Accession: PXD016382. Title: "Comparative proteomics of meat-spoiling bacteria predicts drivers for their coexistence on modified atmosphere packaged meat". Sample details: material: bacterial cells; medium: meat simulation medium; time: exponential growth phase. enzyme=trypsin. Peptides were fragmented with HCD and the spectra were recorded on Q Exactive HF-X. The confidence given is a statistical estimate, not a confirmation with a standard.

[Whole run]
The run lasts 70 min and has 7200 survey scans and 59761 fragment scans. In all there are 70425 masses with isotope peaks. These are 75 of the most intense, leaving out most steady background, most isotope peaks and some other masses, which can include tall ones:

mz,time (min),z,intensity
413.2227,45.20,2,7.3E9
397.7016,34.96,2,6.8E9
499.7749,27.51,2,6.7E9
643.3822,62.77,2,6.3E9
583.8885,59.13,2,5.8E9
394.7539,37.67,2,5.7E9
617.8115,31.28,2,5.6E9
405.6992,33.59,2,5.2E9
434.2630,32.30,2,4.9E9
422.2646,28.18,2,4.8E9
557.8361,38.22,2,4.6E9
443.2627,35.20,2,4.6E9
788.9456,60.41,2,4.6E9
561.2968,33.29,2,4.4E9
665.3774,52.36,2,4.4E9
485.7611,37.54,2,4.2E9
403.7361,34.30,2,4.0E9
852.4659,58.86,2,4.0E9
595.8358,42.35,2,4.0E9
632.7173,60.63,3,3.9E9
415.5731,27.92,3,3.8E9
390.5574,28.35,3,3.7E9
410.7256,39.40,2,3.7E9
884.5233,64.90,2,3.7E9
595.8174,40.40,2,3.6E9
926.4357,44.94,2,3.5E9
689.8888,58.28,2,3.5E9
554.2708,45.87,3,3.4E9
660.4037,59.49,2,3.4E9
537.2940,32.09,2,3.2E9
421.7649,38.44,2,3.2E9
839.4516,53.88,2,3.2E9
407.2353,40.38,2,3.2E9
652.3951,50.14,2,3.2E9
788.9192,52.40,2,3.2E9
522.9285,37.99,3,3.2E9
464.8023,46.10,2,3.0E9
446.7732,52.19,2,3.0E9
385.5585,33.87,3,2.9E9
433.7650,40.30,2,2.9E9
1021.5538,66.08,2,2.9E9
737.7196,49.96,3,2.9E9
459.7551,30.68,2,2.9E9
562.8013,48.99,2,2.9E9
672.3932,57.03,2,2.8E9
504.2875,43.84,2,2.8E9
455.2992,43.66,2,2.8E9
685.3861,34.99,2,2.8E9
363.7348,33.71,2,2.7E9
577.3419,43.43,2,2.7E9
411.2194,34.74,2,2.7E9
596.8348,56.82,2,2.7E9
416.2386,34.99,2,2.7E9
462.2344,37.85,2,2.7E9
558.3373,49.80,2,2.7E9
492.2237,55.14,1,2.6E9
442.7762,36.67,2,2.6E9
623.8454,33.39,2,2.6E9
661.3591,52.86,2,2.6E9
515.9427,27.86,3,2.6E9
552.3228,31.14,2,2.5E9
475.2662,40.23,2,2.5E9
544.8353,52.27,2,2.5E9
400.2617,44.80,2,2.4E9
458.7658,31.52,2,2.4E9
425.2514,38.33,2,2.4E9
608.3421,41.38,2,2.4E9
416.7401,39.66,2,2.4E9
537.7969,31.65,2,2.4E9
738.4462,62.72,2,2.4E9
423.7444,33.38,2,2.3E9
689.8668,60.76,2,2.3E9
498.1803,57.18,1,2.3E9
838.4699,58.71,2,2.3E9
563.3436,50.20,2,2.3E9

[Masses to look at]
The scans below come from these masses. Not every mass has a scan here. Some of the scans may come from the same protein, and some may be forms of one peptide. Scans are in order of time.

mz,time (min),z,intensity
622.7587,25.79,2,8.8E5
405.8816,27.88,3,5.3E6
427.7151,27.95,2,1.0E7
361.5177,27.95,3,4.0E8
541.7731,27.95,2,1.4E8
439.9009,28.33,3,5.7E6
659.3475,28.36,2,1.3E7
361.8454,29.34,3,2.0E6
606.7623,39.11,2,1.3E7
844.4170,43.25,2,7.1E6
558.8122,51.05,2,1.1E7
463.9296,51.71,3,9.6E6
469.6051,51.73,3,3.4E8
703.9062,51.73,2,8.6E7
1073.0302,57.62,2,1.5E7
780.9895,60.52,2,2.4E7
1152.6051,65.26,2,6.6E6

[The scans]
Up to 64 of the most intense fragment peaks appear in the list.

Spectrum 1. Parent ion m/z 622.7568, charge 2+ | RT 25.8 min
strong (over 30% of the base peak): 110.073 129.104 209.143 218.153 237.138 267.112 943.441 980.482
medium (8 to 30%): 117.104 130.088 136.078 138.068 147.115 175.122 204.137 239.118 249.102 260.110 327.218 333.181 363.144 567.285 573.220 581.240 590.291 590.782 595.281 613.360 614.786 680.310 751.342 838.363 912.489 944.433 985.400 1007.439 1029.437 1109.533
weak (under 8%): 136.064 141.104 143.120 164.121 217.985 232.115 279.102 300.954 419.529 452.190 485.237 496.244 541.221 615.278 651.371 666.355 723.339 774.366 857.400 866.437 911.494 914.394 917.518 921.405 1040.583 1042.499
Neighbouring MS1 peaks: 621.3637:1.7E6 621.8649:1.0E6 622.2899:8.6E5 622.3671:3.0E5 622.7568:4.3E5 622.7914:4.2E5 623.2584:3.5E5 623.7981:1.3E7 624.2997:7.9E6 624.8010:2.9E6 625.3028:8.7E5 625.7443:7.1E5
Peak assignments:
y1 +R	175.122
y4 +C[Carbamidomethyl]M[Oxidation]I	595.281
y5 +Q	723.339
y6 +D	838.363
y7 +M[Oxidation]	985.400
y8^2+ +C[Carbamidomethyl]	573.220
b2 +VC[Carbamidomethyl]	260.110
y6-CH4SO	774.366
y7-CH4SO	921.405
y8-CH4SO^2+	541.221
a2	232.115
Candidate: VC[Carbamidomethyl]M[Oxidation]DQC[Carbamidomethyl]M[Oxidation]IR (prob. 0.90)

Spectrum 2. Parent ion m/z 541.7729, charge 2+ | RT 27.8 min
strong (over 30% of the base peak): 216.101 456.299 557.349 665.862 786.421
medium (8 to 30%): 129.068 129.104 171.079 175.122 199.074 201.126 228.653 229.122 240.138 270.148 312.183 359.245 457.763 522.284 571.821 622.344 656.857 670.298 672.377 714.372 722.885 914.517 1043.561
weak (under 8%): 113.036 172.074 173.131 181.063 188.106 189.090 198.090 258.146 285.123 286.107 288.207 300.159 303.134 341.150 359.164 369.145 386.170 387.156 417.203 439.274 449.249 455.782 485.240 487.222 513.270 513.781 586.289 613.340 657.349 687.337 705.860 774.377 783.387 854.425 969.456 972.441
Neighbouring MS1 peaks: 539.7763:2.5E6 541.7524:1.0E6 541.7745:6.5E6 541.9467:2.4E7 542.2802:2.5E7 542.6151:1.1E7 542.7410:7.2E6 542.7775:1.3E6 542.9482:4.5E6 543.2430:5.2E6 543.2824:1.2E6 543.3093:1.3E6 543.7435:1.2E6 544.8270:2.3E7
Peak assignments:
y1 +R	175.122
y2 +H	312.183
y5 +NED	670.298
y6 +L	783.387
y7 +A	854.425
y8 +D	969.456
b2 +ID	229.122
b3 +A	300.159
a2	201.126
Candidate: IDALNEDHR (prob. 0.90)

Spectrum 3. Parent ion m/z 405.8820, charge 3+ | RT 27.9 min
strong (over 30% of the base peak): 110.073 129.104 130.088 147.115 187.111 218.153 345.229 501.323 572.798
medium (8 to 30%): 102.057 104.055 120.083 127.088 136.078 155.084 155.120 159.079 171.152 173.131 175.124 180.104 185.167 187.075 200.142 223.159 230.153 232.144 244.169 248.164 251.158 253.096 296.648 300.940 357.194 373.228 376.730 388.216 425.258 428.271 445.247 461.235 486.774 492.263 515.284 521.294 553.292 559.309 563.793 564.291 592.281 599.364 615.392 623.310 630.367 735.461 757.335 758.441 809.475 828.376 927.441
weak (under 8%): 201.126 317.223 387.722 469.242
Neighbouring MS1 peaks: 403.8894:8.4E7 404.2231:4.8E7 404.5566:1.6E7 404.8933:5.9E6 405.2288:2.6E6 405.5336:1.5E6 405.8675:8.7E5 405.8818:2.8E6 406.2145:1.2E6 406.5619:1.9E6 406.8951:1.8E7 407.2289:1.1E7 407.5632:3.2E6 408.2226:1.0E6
Peak assignments:
y1 +K	147.115
y2 +A	218.153
y3 +V	317.223
y5^2+ +VA	244.169
y7 +GA	615.392
y8^2+ +H	376.730
y9 +G	809.475
y10^2+ +Y	486.774
y11^2+ +G	515.284
y12^2+ +N[Deamidated]	572.798
b2 +AN[Deamidated]	187.075
b9	828.376
y1-H2O	129.104
y1-NH3	130.088
y2-H2O	200.142
y2-NH3	201.126
y12-NH3^2+	564.291
a2	159.079
imm(H)	110.073
imm(Y)	136.078
Candidate: AN[Deamidated]GYGHGAVAVAK (prob. 0.99)

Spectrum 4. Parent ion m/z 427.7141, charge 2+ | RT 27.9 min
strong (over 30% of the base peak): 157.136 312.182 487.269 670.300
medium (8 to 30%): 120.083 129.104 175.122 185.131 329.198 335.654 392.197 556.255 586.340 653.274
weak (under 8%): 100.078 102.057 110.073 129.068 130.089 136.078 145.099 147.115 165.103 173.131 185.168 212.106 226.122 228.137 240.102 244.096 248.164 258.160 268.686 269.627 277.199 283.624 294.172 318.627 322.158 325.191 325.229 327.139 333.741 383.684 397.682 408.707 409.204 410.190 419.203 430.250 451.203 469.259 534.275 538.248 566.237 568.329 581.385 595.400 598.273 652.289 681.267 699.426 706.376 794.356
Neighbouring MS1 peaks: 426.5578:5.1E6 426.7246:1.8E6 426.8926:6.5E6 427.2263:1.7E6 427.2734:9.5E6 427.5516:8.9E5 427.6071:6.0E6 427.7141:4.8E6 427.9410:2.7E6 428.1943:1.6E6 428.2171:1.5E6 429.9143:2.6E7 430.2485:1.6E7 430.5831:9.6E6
Relative to scan 2, this peptide measures about 228.12 Da lighter. The two peak together, so the shorter may have broken off the longer in the ion source. Recurring here: that scan's y1, y2 and y5.
Peak assignments:
y1 +R	175.122
y2 +H	312.182
y4 +ED	556.255
y5 +N	670.300
y5^2+	335.654
y6^2+ +L	392.197
b2 +AL	185.131
y2-H2O	294.172
y3-H2O	409.204
y4-H2O	538.248
y4-H2O^2+	269.627
y5-H2O	652.289
y5-NH3	653.274
y5-NH3^2+	327.139
y6-NH3^2+	383.684
a2	157.136
precursor-NH3^2+	419.203
internal-LN	228.137
internal-NE	244.096
imm(E)	102.057
imm(H)	110.073
Candidate: ALNEDHR (prob. 0.99)

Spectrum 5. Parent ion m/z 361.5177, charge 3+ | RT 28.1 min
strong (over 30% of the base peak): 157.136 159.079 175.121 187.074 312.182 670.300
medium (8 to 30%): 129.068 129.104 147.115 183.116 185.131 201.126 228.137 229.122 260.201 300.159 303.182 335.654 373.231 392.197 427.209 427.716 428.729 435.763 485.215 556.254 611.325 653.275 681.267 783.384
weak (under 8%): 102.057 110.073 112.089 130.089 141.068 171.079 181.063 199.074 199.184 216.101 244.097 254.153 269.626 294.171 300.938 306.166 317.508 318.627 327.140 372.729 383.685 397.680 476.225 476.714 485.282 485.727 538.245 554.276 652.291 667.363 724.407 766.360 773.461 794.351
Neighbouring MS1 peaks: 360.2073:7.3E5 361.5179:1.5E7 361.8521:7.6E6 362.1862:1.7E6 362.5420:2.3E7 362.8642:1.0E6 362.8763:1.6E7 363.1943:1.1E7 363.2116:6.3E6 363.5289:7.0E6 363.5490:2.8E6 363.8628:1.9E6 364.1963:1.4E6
Same neutral mass as scan 2, at another charge and at about the same time. The peaks in common include scan 2's b2, b3, y1, y2, y5 and y6.
Peak assignments:
y1 +R	175.121
y2 +H	312.182
y3 +D	427.209
y4 +E	556.254
y5 +N	670.300
y5^2+	335.654
y6 +L	783.384
y6^2+	392.197
y7^2+ +A	427.716
b2 +ID	229.122
b3 +A	300.159
y2-H2O	294.171
y4-H2O	538.245
y4-H2O^2+	269.626
y5-H2O	652.291
y5-NH3	653.275
y5-NH3^2+	327.140
y6-NH3	766.360
y6-NH3^2+	383.685
y8-H2O^2+	476.225
y8-NH3^2+	476.714
a2	201.126
internal-AL-CO	157.136
internal-DA-CO	159.079
internal-AL	185.131
internal-DA	187.074
internal-NE-CO	216.101
internal-LN	228.137
internal-NE	244.097
imm(E)	102.057
imm(H)	110.073
imm(R-NH3)	112.089
Candidate: IDALNEDHR (prob. 0.99)

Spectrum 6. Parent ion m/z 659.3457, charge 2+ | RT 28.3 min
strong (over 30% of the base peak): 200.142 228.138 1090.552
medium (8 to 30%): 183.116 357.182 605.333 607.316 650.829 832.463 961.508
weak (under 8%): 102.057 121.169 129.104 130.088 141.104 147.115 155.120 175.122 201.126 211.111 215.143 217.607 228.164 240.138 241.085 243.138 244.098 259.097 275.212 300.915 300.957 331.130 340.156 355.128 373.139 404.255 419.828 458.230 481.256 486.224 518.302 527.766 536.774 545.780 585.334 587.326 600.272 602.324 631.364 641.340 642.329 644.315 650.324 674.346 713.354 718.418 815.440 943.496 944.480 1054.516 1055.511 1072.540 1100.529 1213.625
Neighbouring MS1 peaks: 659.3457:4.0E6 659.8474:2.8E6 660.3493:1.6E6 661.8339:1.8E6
Peak assignments:
y1 +K	147.115
y2 +K	275.212
y3 +E	404.255
y4 +N	518.302
y5 +S	605.333
y6 +I	718.418
y7 +N	832.463
y8 +E	961.508
y8^2+	481.256
y9 +E	1090.552
y9^2+	545.780
y10^2+ +I	602.324
b2 +NI	228.138
b3 +E	357.182
b4 +E	486.224
b5 +N	600.272
b6 +I	713.354
y1-H2O	129.104
y1-NH3	130.088
y5-H2O	587.326
y7-NH3	815.440
y8-H2O	943.496
y8-NH3	944.480
y9-H2O	1072.540
y9-H2O^2+	536.774
b2-NH3	211.111
b3-NH3	340.156
a2	200.142
a4	458.230
precursor-NH3^2+	650.829
internal-IS-H2O	183.116
internal-IS	201.126
internal-IE-CO	215.143
internal-EE-H2O	241.085
internal-IE	243.138
internal-EN	244.098
internal-EE	259.097
internal-SNE	331.130
internal-EEN-H2O	355.128
internal-EEN	373.139
imm(E)	102.057
Candidate: NIEENISNEKK (prob. 0.99)

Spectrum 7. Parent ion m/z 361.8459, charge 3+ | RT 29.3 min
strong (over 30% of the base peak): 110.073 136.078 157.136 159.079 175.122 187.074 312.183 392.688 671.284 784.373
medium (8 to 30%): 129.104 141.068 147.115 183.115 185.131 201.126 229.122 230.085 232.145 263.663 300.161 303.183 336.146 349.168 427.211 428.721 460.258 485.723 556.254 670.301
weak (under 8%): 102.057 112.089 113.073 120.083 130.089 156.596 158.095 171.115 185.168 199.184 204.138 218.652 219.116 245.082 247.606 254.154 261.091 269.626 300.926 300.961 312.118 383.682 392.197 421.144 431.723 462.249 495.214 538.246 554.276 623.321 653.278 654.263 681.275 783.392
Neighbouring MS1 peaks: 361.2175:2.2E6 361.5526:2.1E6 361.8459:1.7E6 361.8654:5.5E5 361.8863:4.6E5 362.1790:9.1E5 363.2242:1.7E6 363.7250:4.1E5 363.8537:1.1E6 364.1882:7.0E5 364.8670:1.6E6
Compared with scan 5, this peptide measures about 0.98 Da heavier. Shared peaks include scan 5's b2, b3, y1, y2, y3 and y4. Moved by the same mass, divided by the ion's charge: that scan's y5 to 671.284, y5^2+ to 336.146, y6 to 784.373, y6^2+ to 392.688.
Peak assignments:
y1 +R	175.122
y2 +H	312.183
y2^2+	156.596
y3 +D	427.211
y4 +E	556.254
y5 +N[Deamidated]	671.284
y5^2+	336.146
y6 +L	784.373
y6^2+	392.688
y8^2+ +DA	485.723
b2 +ID	229.122
b3 +A	300.161
y1-NH3	158.095
y4-H2O	538.246
y4-H2O^2+	269.626
y5-H2O	653.278
y5-NH3	654.263
y6-H2O^2+	383.682
a2	201.126
internal-AL-CO	157.136
internal-DA-CO	159.079
internal-AL	185.131
internal-DA	187.074
internal-N[Deamidated]E	245.082
imm(E)	102.057
imm(H)	110.073
imm(R-NH3)	112.089
Candidate: IDALN[Deamidated]EDHR (prob. 0.99)

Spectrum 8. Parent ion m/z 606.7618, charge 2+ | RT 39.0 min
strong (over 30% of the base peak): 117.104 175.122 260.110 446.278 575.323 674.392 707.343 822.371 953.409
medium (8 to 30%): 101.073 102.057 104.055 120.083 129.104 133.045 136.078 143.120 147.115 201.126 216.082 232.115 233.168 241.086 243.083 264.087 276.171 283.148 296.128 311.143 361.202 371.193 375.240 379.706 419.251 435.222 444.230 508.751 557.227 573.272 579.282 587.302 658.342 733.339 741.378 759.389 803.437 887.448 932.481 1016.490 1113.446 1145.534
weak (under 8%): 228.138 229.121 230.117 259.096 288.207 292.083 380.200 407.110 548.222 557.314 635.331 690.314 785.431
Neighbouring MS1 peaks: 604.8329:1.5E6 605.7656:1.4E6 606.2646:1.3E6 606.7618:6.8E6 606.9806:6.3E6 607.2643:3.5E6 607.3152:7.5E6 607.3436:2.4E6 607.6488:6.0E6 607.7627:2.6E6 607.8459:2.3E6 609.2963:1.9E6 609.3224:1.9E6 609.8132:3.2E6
Relative to scan 1, this peptide measures about 31.99 Da lighter. Recurring here: that scan's b2 and y1. Shifted by that mass, divided by the ion's charge: scan 1's y7 to 953.409, y8^2+ to 557.227.
Peak assignments:
y1 +R	175.122
y2 +I	288.207
y3 +M	419.251
y4 +C[Carbamidomethyl]	579.282
y5 +Q	707.343
y6 +D	822.371
y7 +M	953.409
y8 +C[Carbamidomethyl]	1113.446
y8^2+	557.227
b2 +VC[Carbamidomethyl]	260.110
y5-NH3	690.314
y8-H2O^2+	548.222
a2	232.115
internal-C[Carbamidomethyl]MD	407.110
imm(Q)	101.073
imm(M)	104.055
imm(C(cam))	133.045
Candidate: VC[Carbamidomethyl]MDQC[Carbamidomethyl]MIR (prob. 0.99)
Probably mixed in: FGRPEATQEEVEAVTR/3 at m/z 606.98, with y2 276.171, b3 361.202, y3 375.240, y4 446.278, y5 575.323, b5 587.302, b6 658.342, y6 674.392, b7 759.389, y7 803.437, b8 887.448, y8 932.481, b9 1016.490, b10 1145.534

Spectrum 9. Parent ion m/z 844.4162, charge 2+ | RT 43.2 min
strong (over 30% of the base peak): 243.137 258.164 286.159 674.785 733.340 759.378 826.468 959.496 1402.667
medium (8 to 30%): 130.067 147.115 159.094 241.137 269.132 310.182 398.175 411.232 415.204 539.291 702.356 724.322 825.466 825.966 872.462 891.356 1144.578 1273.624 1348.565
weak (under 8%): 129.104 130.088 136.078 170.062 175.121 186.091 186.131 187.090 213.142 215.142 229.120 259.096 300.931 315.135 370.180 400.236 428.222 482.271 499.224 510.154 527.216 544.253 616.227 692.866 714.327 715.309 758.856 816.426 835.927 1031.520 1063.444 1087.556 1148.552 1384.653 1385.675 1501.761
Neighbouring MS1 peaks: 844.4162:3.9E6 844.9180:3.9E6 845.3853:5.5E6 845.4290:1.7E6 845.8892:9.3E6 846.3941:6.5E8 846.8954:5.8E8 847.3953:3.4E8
Peak assignments:
y1 +K	147.115
y2 +Y	310.182
y3 +T	411.232
y4 +A	482.271
y5 +G	539.291
y6 +Y	702.356
y7 +G	759.378
y8 +I	872.462
y9 +S	959.496
y10 +Q	1087.556
y11 +G	1144.578
y12 +E	1273.624
y13 +E	1402.667
b2 +WV	286.159
b3 +E	415.204
b4 +E	544.253
y1-H2O	129.104
y1-NH3	130.088
y8-NH3^2+	428.222
y13-H2O	1384.653
a2	258.164
internal-GQ	186.091
internal-VE	229.120
internal-EE	259.096
internal-EGQ	315.135
imm(Y)	136.078
imm(W)	159.094
Candidate: WVEEGQSIGYGATYK (prob. 0.99)

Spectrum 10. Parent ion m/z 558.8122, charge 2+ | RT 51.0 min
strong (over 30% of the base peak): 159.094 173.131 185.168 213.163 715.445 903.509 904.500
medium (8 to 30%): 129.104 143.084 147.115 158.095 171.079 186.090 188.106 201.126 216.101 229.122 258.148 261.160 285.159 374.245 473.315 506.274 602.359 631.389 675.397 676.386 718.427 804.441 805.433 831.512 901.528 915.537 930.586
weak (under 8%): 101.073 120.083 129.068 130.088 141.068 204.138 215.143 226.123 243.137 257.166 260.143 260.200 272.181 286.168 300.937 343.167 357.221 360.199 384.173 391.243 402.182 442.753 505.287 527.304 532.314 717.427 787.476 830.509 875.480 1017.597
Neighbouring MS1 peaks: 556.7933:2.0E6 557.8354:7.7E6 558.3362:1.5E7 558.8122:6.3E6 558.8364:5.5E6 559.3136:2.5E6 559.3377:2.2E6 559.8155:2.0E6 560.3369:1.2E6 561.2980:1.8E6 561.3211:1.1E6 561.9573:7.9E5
Peak assignments:
y1 +K	147.115
y2 +L	260.200
y3 +N	374.245
y4 +V	473.315
y5 +E	602.359
y6 +I	715.445
y7 +W	901.528
b2 +NT	216.101
b3 +W	402.182
y1-H2O	129.104
y1-NH3	130.088
y3-NH3	357.221
y7-NH3^2+	442.753
b3-H2O	384.173
a2	188.106
internal-EVN	343.167
imm(W)	159.094
Candidate: NTWIEVNLK (prob. 0.99)
Probably mixed in: NAVLTLELGGK/2 at m/z 557.84, with b2 186.090, y2 204.138, y3 261.160, b3 285.159, y7 717.427, y8 830.509

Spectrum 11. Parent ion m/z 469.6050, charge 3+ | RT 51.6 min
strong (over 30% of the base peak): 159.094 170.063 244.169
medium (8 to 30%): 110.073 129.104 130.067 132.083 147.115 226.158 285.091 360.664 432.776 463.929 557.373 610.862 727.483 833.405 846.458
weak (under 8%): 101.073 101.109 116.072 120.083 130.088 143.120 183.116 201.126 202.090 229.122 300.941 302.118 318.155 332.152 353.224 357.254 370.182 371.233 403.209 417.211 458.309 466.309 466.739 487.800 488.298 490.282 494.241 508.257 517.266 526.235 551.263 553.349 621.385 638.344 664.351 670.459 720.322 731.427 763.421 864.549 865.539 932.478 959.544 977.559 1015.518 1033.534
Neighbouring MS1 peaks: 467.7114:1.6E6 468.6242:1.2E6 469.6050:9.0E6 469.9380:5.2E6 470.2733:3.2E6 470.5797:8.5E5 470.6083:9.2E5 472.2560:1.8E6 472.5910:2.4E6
Peak assignments:
y1 +K	147.115
y2 +P	244.169
y3 +I	357.254
y5 +VT	557.373
y6 +I	670.459
y7 +G	727.483
y8 +H	864.549
y8^2+	432.776
y10^2+ +LQ	553.349
y11^2+ +D	610.862
b2 +WD	302.118
y1-H2O	129.104
y1-NH3	130.088
y2-H2O	226.158
y9-H2O^2+	487.800
b4-NH3	526.235
b5-NH3^2+	332.152
b6-NH3	720.322
b6-NH3^2+	360.664
b7-NH3	833.405
b7-NH3^2+	417.211
b8-NH3	932.478
b8-NH3^2+	466.739
b9-NH3	1033.534
b9-NH3^2+	517.266
precursor-NH3^3+	463.929
internal-VT-H2O	183.116
internal-VT	201.126
internal-DL	229.122
internal-GIVT	371.233
internal-DLQH	494.241
imm(Q)	101.073
imm(K)	101.109
imm(H)	110.073
imm(W)	159.094
Candidate: WDLQHGIVTIPK (prob. 0.99)

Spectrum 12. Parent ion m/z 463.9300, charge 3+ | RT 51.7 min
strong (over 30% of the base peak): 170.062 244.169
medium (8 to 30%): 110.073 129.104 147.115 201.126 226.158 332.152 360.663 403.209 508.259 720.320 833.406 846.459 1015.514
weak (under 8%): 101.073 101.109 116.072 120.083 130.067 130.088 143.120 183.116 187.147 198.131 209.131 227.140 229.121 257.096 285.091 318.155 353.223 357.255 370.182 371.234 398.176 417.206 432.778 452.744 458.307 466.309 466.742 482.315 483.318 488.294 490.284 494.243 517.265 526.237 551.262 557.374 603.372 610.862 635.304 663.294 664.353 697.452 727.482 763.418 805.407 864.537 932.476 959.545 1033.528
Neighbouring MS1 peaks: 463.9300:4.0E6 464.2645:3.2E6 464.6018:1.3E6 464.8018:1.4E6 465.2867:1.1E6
Peak assignments: -
Candidate: not identified

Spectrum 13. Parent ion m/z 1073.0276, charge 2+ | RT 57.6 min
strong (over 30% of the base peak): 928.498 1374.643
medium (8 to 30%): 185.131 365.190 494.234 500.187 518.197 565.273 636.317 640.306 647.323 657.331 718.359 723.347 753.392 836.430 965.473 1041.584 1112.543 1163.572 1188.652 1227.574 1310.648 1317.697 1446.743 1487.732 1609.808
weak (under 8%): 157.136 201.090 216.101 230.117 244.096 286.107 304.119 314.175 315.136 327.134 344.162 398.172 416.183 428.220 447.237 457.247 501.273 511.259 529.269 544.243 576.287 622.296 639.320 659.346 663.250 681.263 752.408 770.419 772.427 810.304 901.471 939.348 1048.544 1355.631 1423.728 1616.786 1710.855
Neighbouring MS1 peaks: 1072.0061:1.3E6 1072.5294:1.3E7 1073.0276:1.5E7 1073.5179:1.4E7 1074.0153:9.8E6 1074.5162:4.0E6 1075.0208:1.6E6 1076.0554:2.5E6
Peak assignments:
y3 +M[Oxidation]AK	365.190
y4 +E	494.234
y5 +A	565.273
y6 +A	636.317
y7 +S	723.347
y8 +L	836.430
y9 +E	965.473
y10 +F	1112.543
y11 +D	1227.574
y12 +F	1374.643
y13 +L	1487.732
b2 +IA	185.131
b3 +E	314.175
b4 +N	428.220
b5 +T	529.269
b6 +Q	657.331
b7 +L	770.419
y7-CH4SO	659.346
y8-CH4SO	772.427
y9-CH4SO	901.471
y10-CH4SO	1048.544
y11-CH4SO	1163.572
y12-CH4SO	1310.648
y13-CH4SO	1423.728
b5-H2O	511.259
b6-H2O	639.320
b6-NH3	640.306
b7-H2O	752.408
b7-NH3	753.392
a2	157.136
a5	501.273
internal-SAA	230.117
internal-AEN	315.136
internal-NTQ	344.162
internal-AENT	416.183
internal-NTQL	457.247
Candidate: IAENTQLFDFELSAAEM[Oxidation]AK via the M+1 peak (prob. 0.99)

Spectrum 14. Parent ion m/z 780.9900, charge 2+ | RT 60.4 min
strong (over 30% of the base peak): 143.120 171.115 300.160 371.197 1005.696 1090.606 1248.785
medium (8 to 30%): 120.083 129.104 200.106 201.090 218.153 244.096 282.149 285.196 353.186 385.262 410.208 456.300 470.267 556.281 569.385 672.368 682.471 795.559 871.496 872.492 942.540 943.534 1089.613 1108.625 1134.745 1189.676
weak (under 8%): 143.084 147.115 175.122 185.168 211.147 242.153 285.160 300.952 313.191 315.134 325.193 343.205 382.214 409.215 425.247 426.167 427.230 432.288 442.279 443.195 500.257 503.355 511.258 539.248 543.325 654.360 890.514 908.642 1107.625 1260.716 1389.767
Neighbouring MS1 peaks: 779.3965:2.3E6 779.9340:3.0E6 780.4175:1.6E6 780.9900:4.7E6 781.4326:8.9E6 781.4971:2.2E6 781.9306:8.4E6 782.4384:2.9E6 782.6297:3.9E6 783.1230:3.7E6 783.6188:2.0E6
Peak assignments:
y1 +R	175.122
y3 +PI	385.262
y4 +A	456.300
y5 +L	569.385
y6 +I	682.471
y7 +I	795.559
y8 +I	908.642
y9 +P	1005.696
y9^2+	503.355
y10 +E	1134.745
y11 +N	1248.785
b2 +AA	143.084
b3 +G	200.106
b4 +I	313.191
b6 +NE	556.281
b5-NH3	410.208
a4	285.196
internal-AGI	242.153
internal-GIN	285.160
Candidate: AAGINEPIIILAPIR (prob. 0.99)

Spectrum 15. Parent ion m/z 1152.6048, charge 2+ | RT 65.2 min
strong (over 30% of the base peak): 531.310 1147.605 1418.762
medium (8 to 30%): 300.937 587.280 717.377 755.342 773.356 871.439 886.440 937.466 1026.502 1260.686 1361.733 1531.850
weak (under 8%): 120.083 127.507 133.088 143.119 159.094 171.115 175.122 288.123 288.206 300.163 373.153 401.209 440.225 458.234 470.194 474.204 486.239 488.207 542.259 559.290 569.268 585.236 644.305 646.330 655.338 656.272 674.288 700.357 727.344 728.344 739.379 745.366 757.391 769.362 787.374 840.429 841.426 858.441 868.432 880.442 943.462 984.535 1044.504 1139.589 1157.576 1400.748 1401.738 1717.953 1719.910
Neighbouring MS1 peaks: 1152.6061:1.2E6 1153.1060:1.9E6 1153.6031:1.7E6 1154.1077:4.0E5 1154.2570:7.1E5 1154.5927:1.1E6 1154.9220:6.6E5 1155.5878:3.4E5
Peak assignments:
y1 +R	175.122
y2 +L	288.206
y4 +GW	531.310
y6 +AD	717.377
y7 +Y	880.442
y8 +G	937.466
y10 +PI	1147.605
y11 +L	1260.686
y12 +T	1361.733
y13 +G	1418.762
y14 +I	1531.850
b2 +VA	171.115
b3 +E	300.163
b4 +T	401.209
b5 +G	458.234
b6 +E	587.280
b7 +W	773.356
b8 +I	886.440
b9 +G	943.462
b10 +T	1044.504
y6-NH3	700.357
y13-H2O	1400.748
y13-NH3	1401.738
b5-H2O	440.225
b6-H2O	569.268
b7-H2O	755.342
b8-H2O	868.432
b10-H2O	1026.502
b11-H2O	1139.589
a2	143.119
a7	745.366
a8	858.441
internal-ETG	288.123
internal-GEW	373.153
internal-TGEW	474.204
internal-GEWI	486.239
imm(W)	159.094
Candidate: VAETGEWIGTLPIGYADGWLR (prob. 0.99)

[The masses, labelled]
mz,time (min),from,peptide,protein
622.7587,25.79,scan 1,VC[Carbamidomethyl]M[Oxidation]DQC[Carbamidomethyl]M[Oxidation]IR,Alanine racemase (A0A1D2LLD6)
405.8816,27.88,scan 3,AN[Deamidated]GYGHGAVAVAK,Alanine racemase (A0A1D2LLD6)
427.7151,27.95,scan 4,ALNEDHR,Aldo/keto reductase (A0A1D2L5Q5)
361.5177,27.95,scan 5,IDALNEDHR,Aldo/keto reductase (A0A1D2L5Q5)
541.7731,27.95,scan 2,IDALNEDHR,Aldo/keto reductase (A0A1D2L5Q5)
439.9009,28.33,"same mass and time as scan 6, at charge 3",NIEENISNEKK,Alanine racemase (A0A1D2LLD6)
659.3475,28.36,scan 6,NIEENISNEKK,Alanine racemase (A0A1D2LLD6)
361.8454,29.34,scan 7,IDALN[Deamidated]EDHR,Aldo/keto reductase (A0A1D2L5Q5)
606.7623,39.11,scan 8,VC[Carbamidomethyl]MDQC[Carbamidomethyl]MIR,Alanine racemase (A0A1D2LLD6)
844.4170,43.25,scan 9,WVEEGQSIGYGATYK,Alanine racemase (A0A1D2LLD6)
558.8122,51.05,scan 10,NTWIEVNLK,Alanine racemase (A0A1D2LLD6)
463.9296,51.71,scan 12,unlabelled,-
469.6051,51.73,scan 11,WDLQHGIVTIPK,Aldo/keto reductase (A0A1D2L5Q5)
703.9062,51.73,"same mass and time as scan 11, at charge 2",WDLQHGIVTIPK,Aldo/keto reductase (A0A1D2L5Q5)
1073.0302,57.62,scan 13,IAENTQLFDFELSAAEM[Oxidation]AK via the M+1 peak,Aldo/keto reductase (A0A1D2L5Q5)
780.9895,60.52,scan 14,AAGINEPIIILAPIR,Alanine racemase (A0A1D2LLD6)
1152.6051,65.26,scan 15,VAETGEWIGTLPIGYADGWLR,Alanine racemase (A0A1D2LLD6)

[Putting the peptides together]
- Scans 1, 3, 6, 8, 9, 10, 14 and 15: 7 peptides of Alanine racemase (CNY62_09360, A0A1D2LLD6). These scans cover residues 8-27, 41-53, 76-90, 257-292 and 312-320 of its 371 residues.
- Scans 2, 4, 5, 7, 11 and 13: 4 peptides of Aldo/keto reductase (CNY62_03035, A0A1D2L5Q5). These scans cover residues 219-230 and 237-264 of its 274 residues.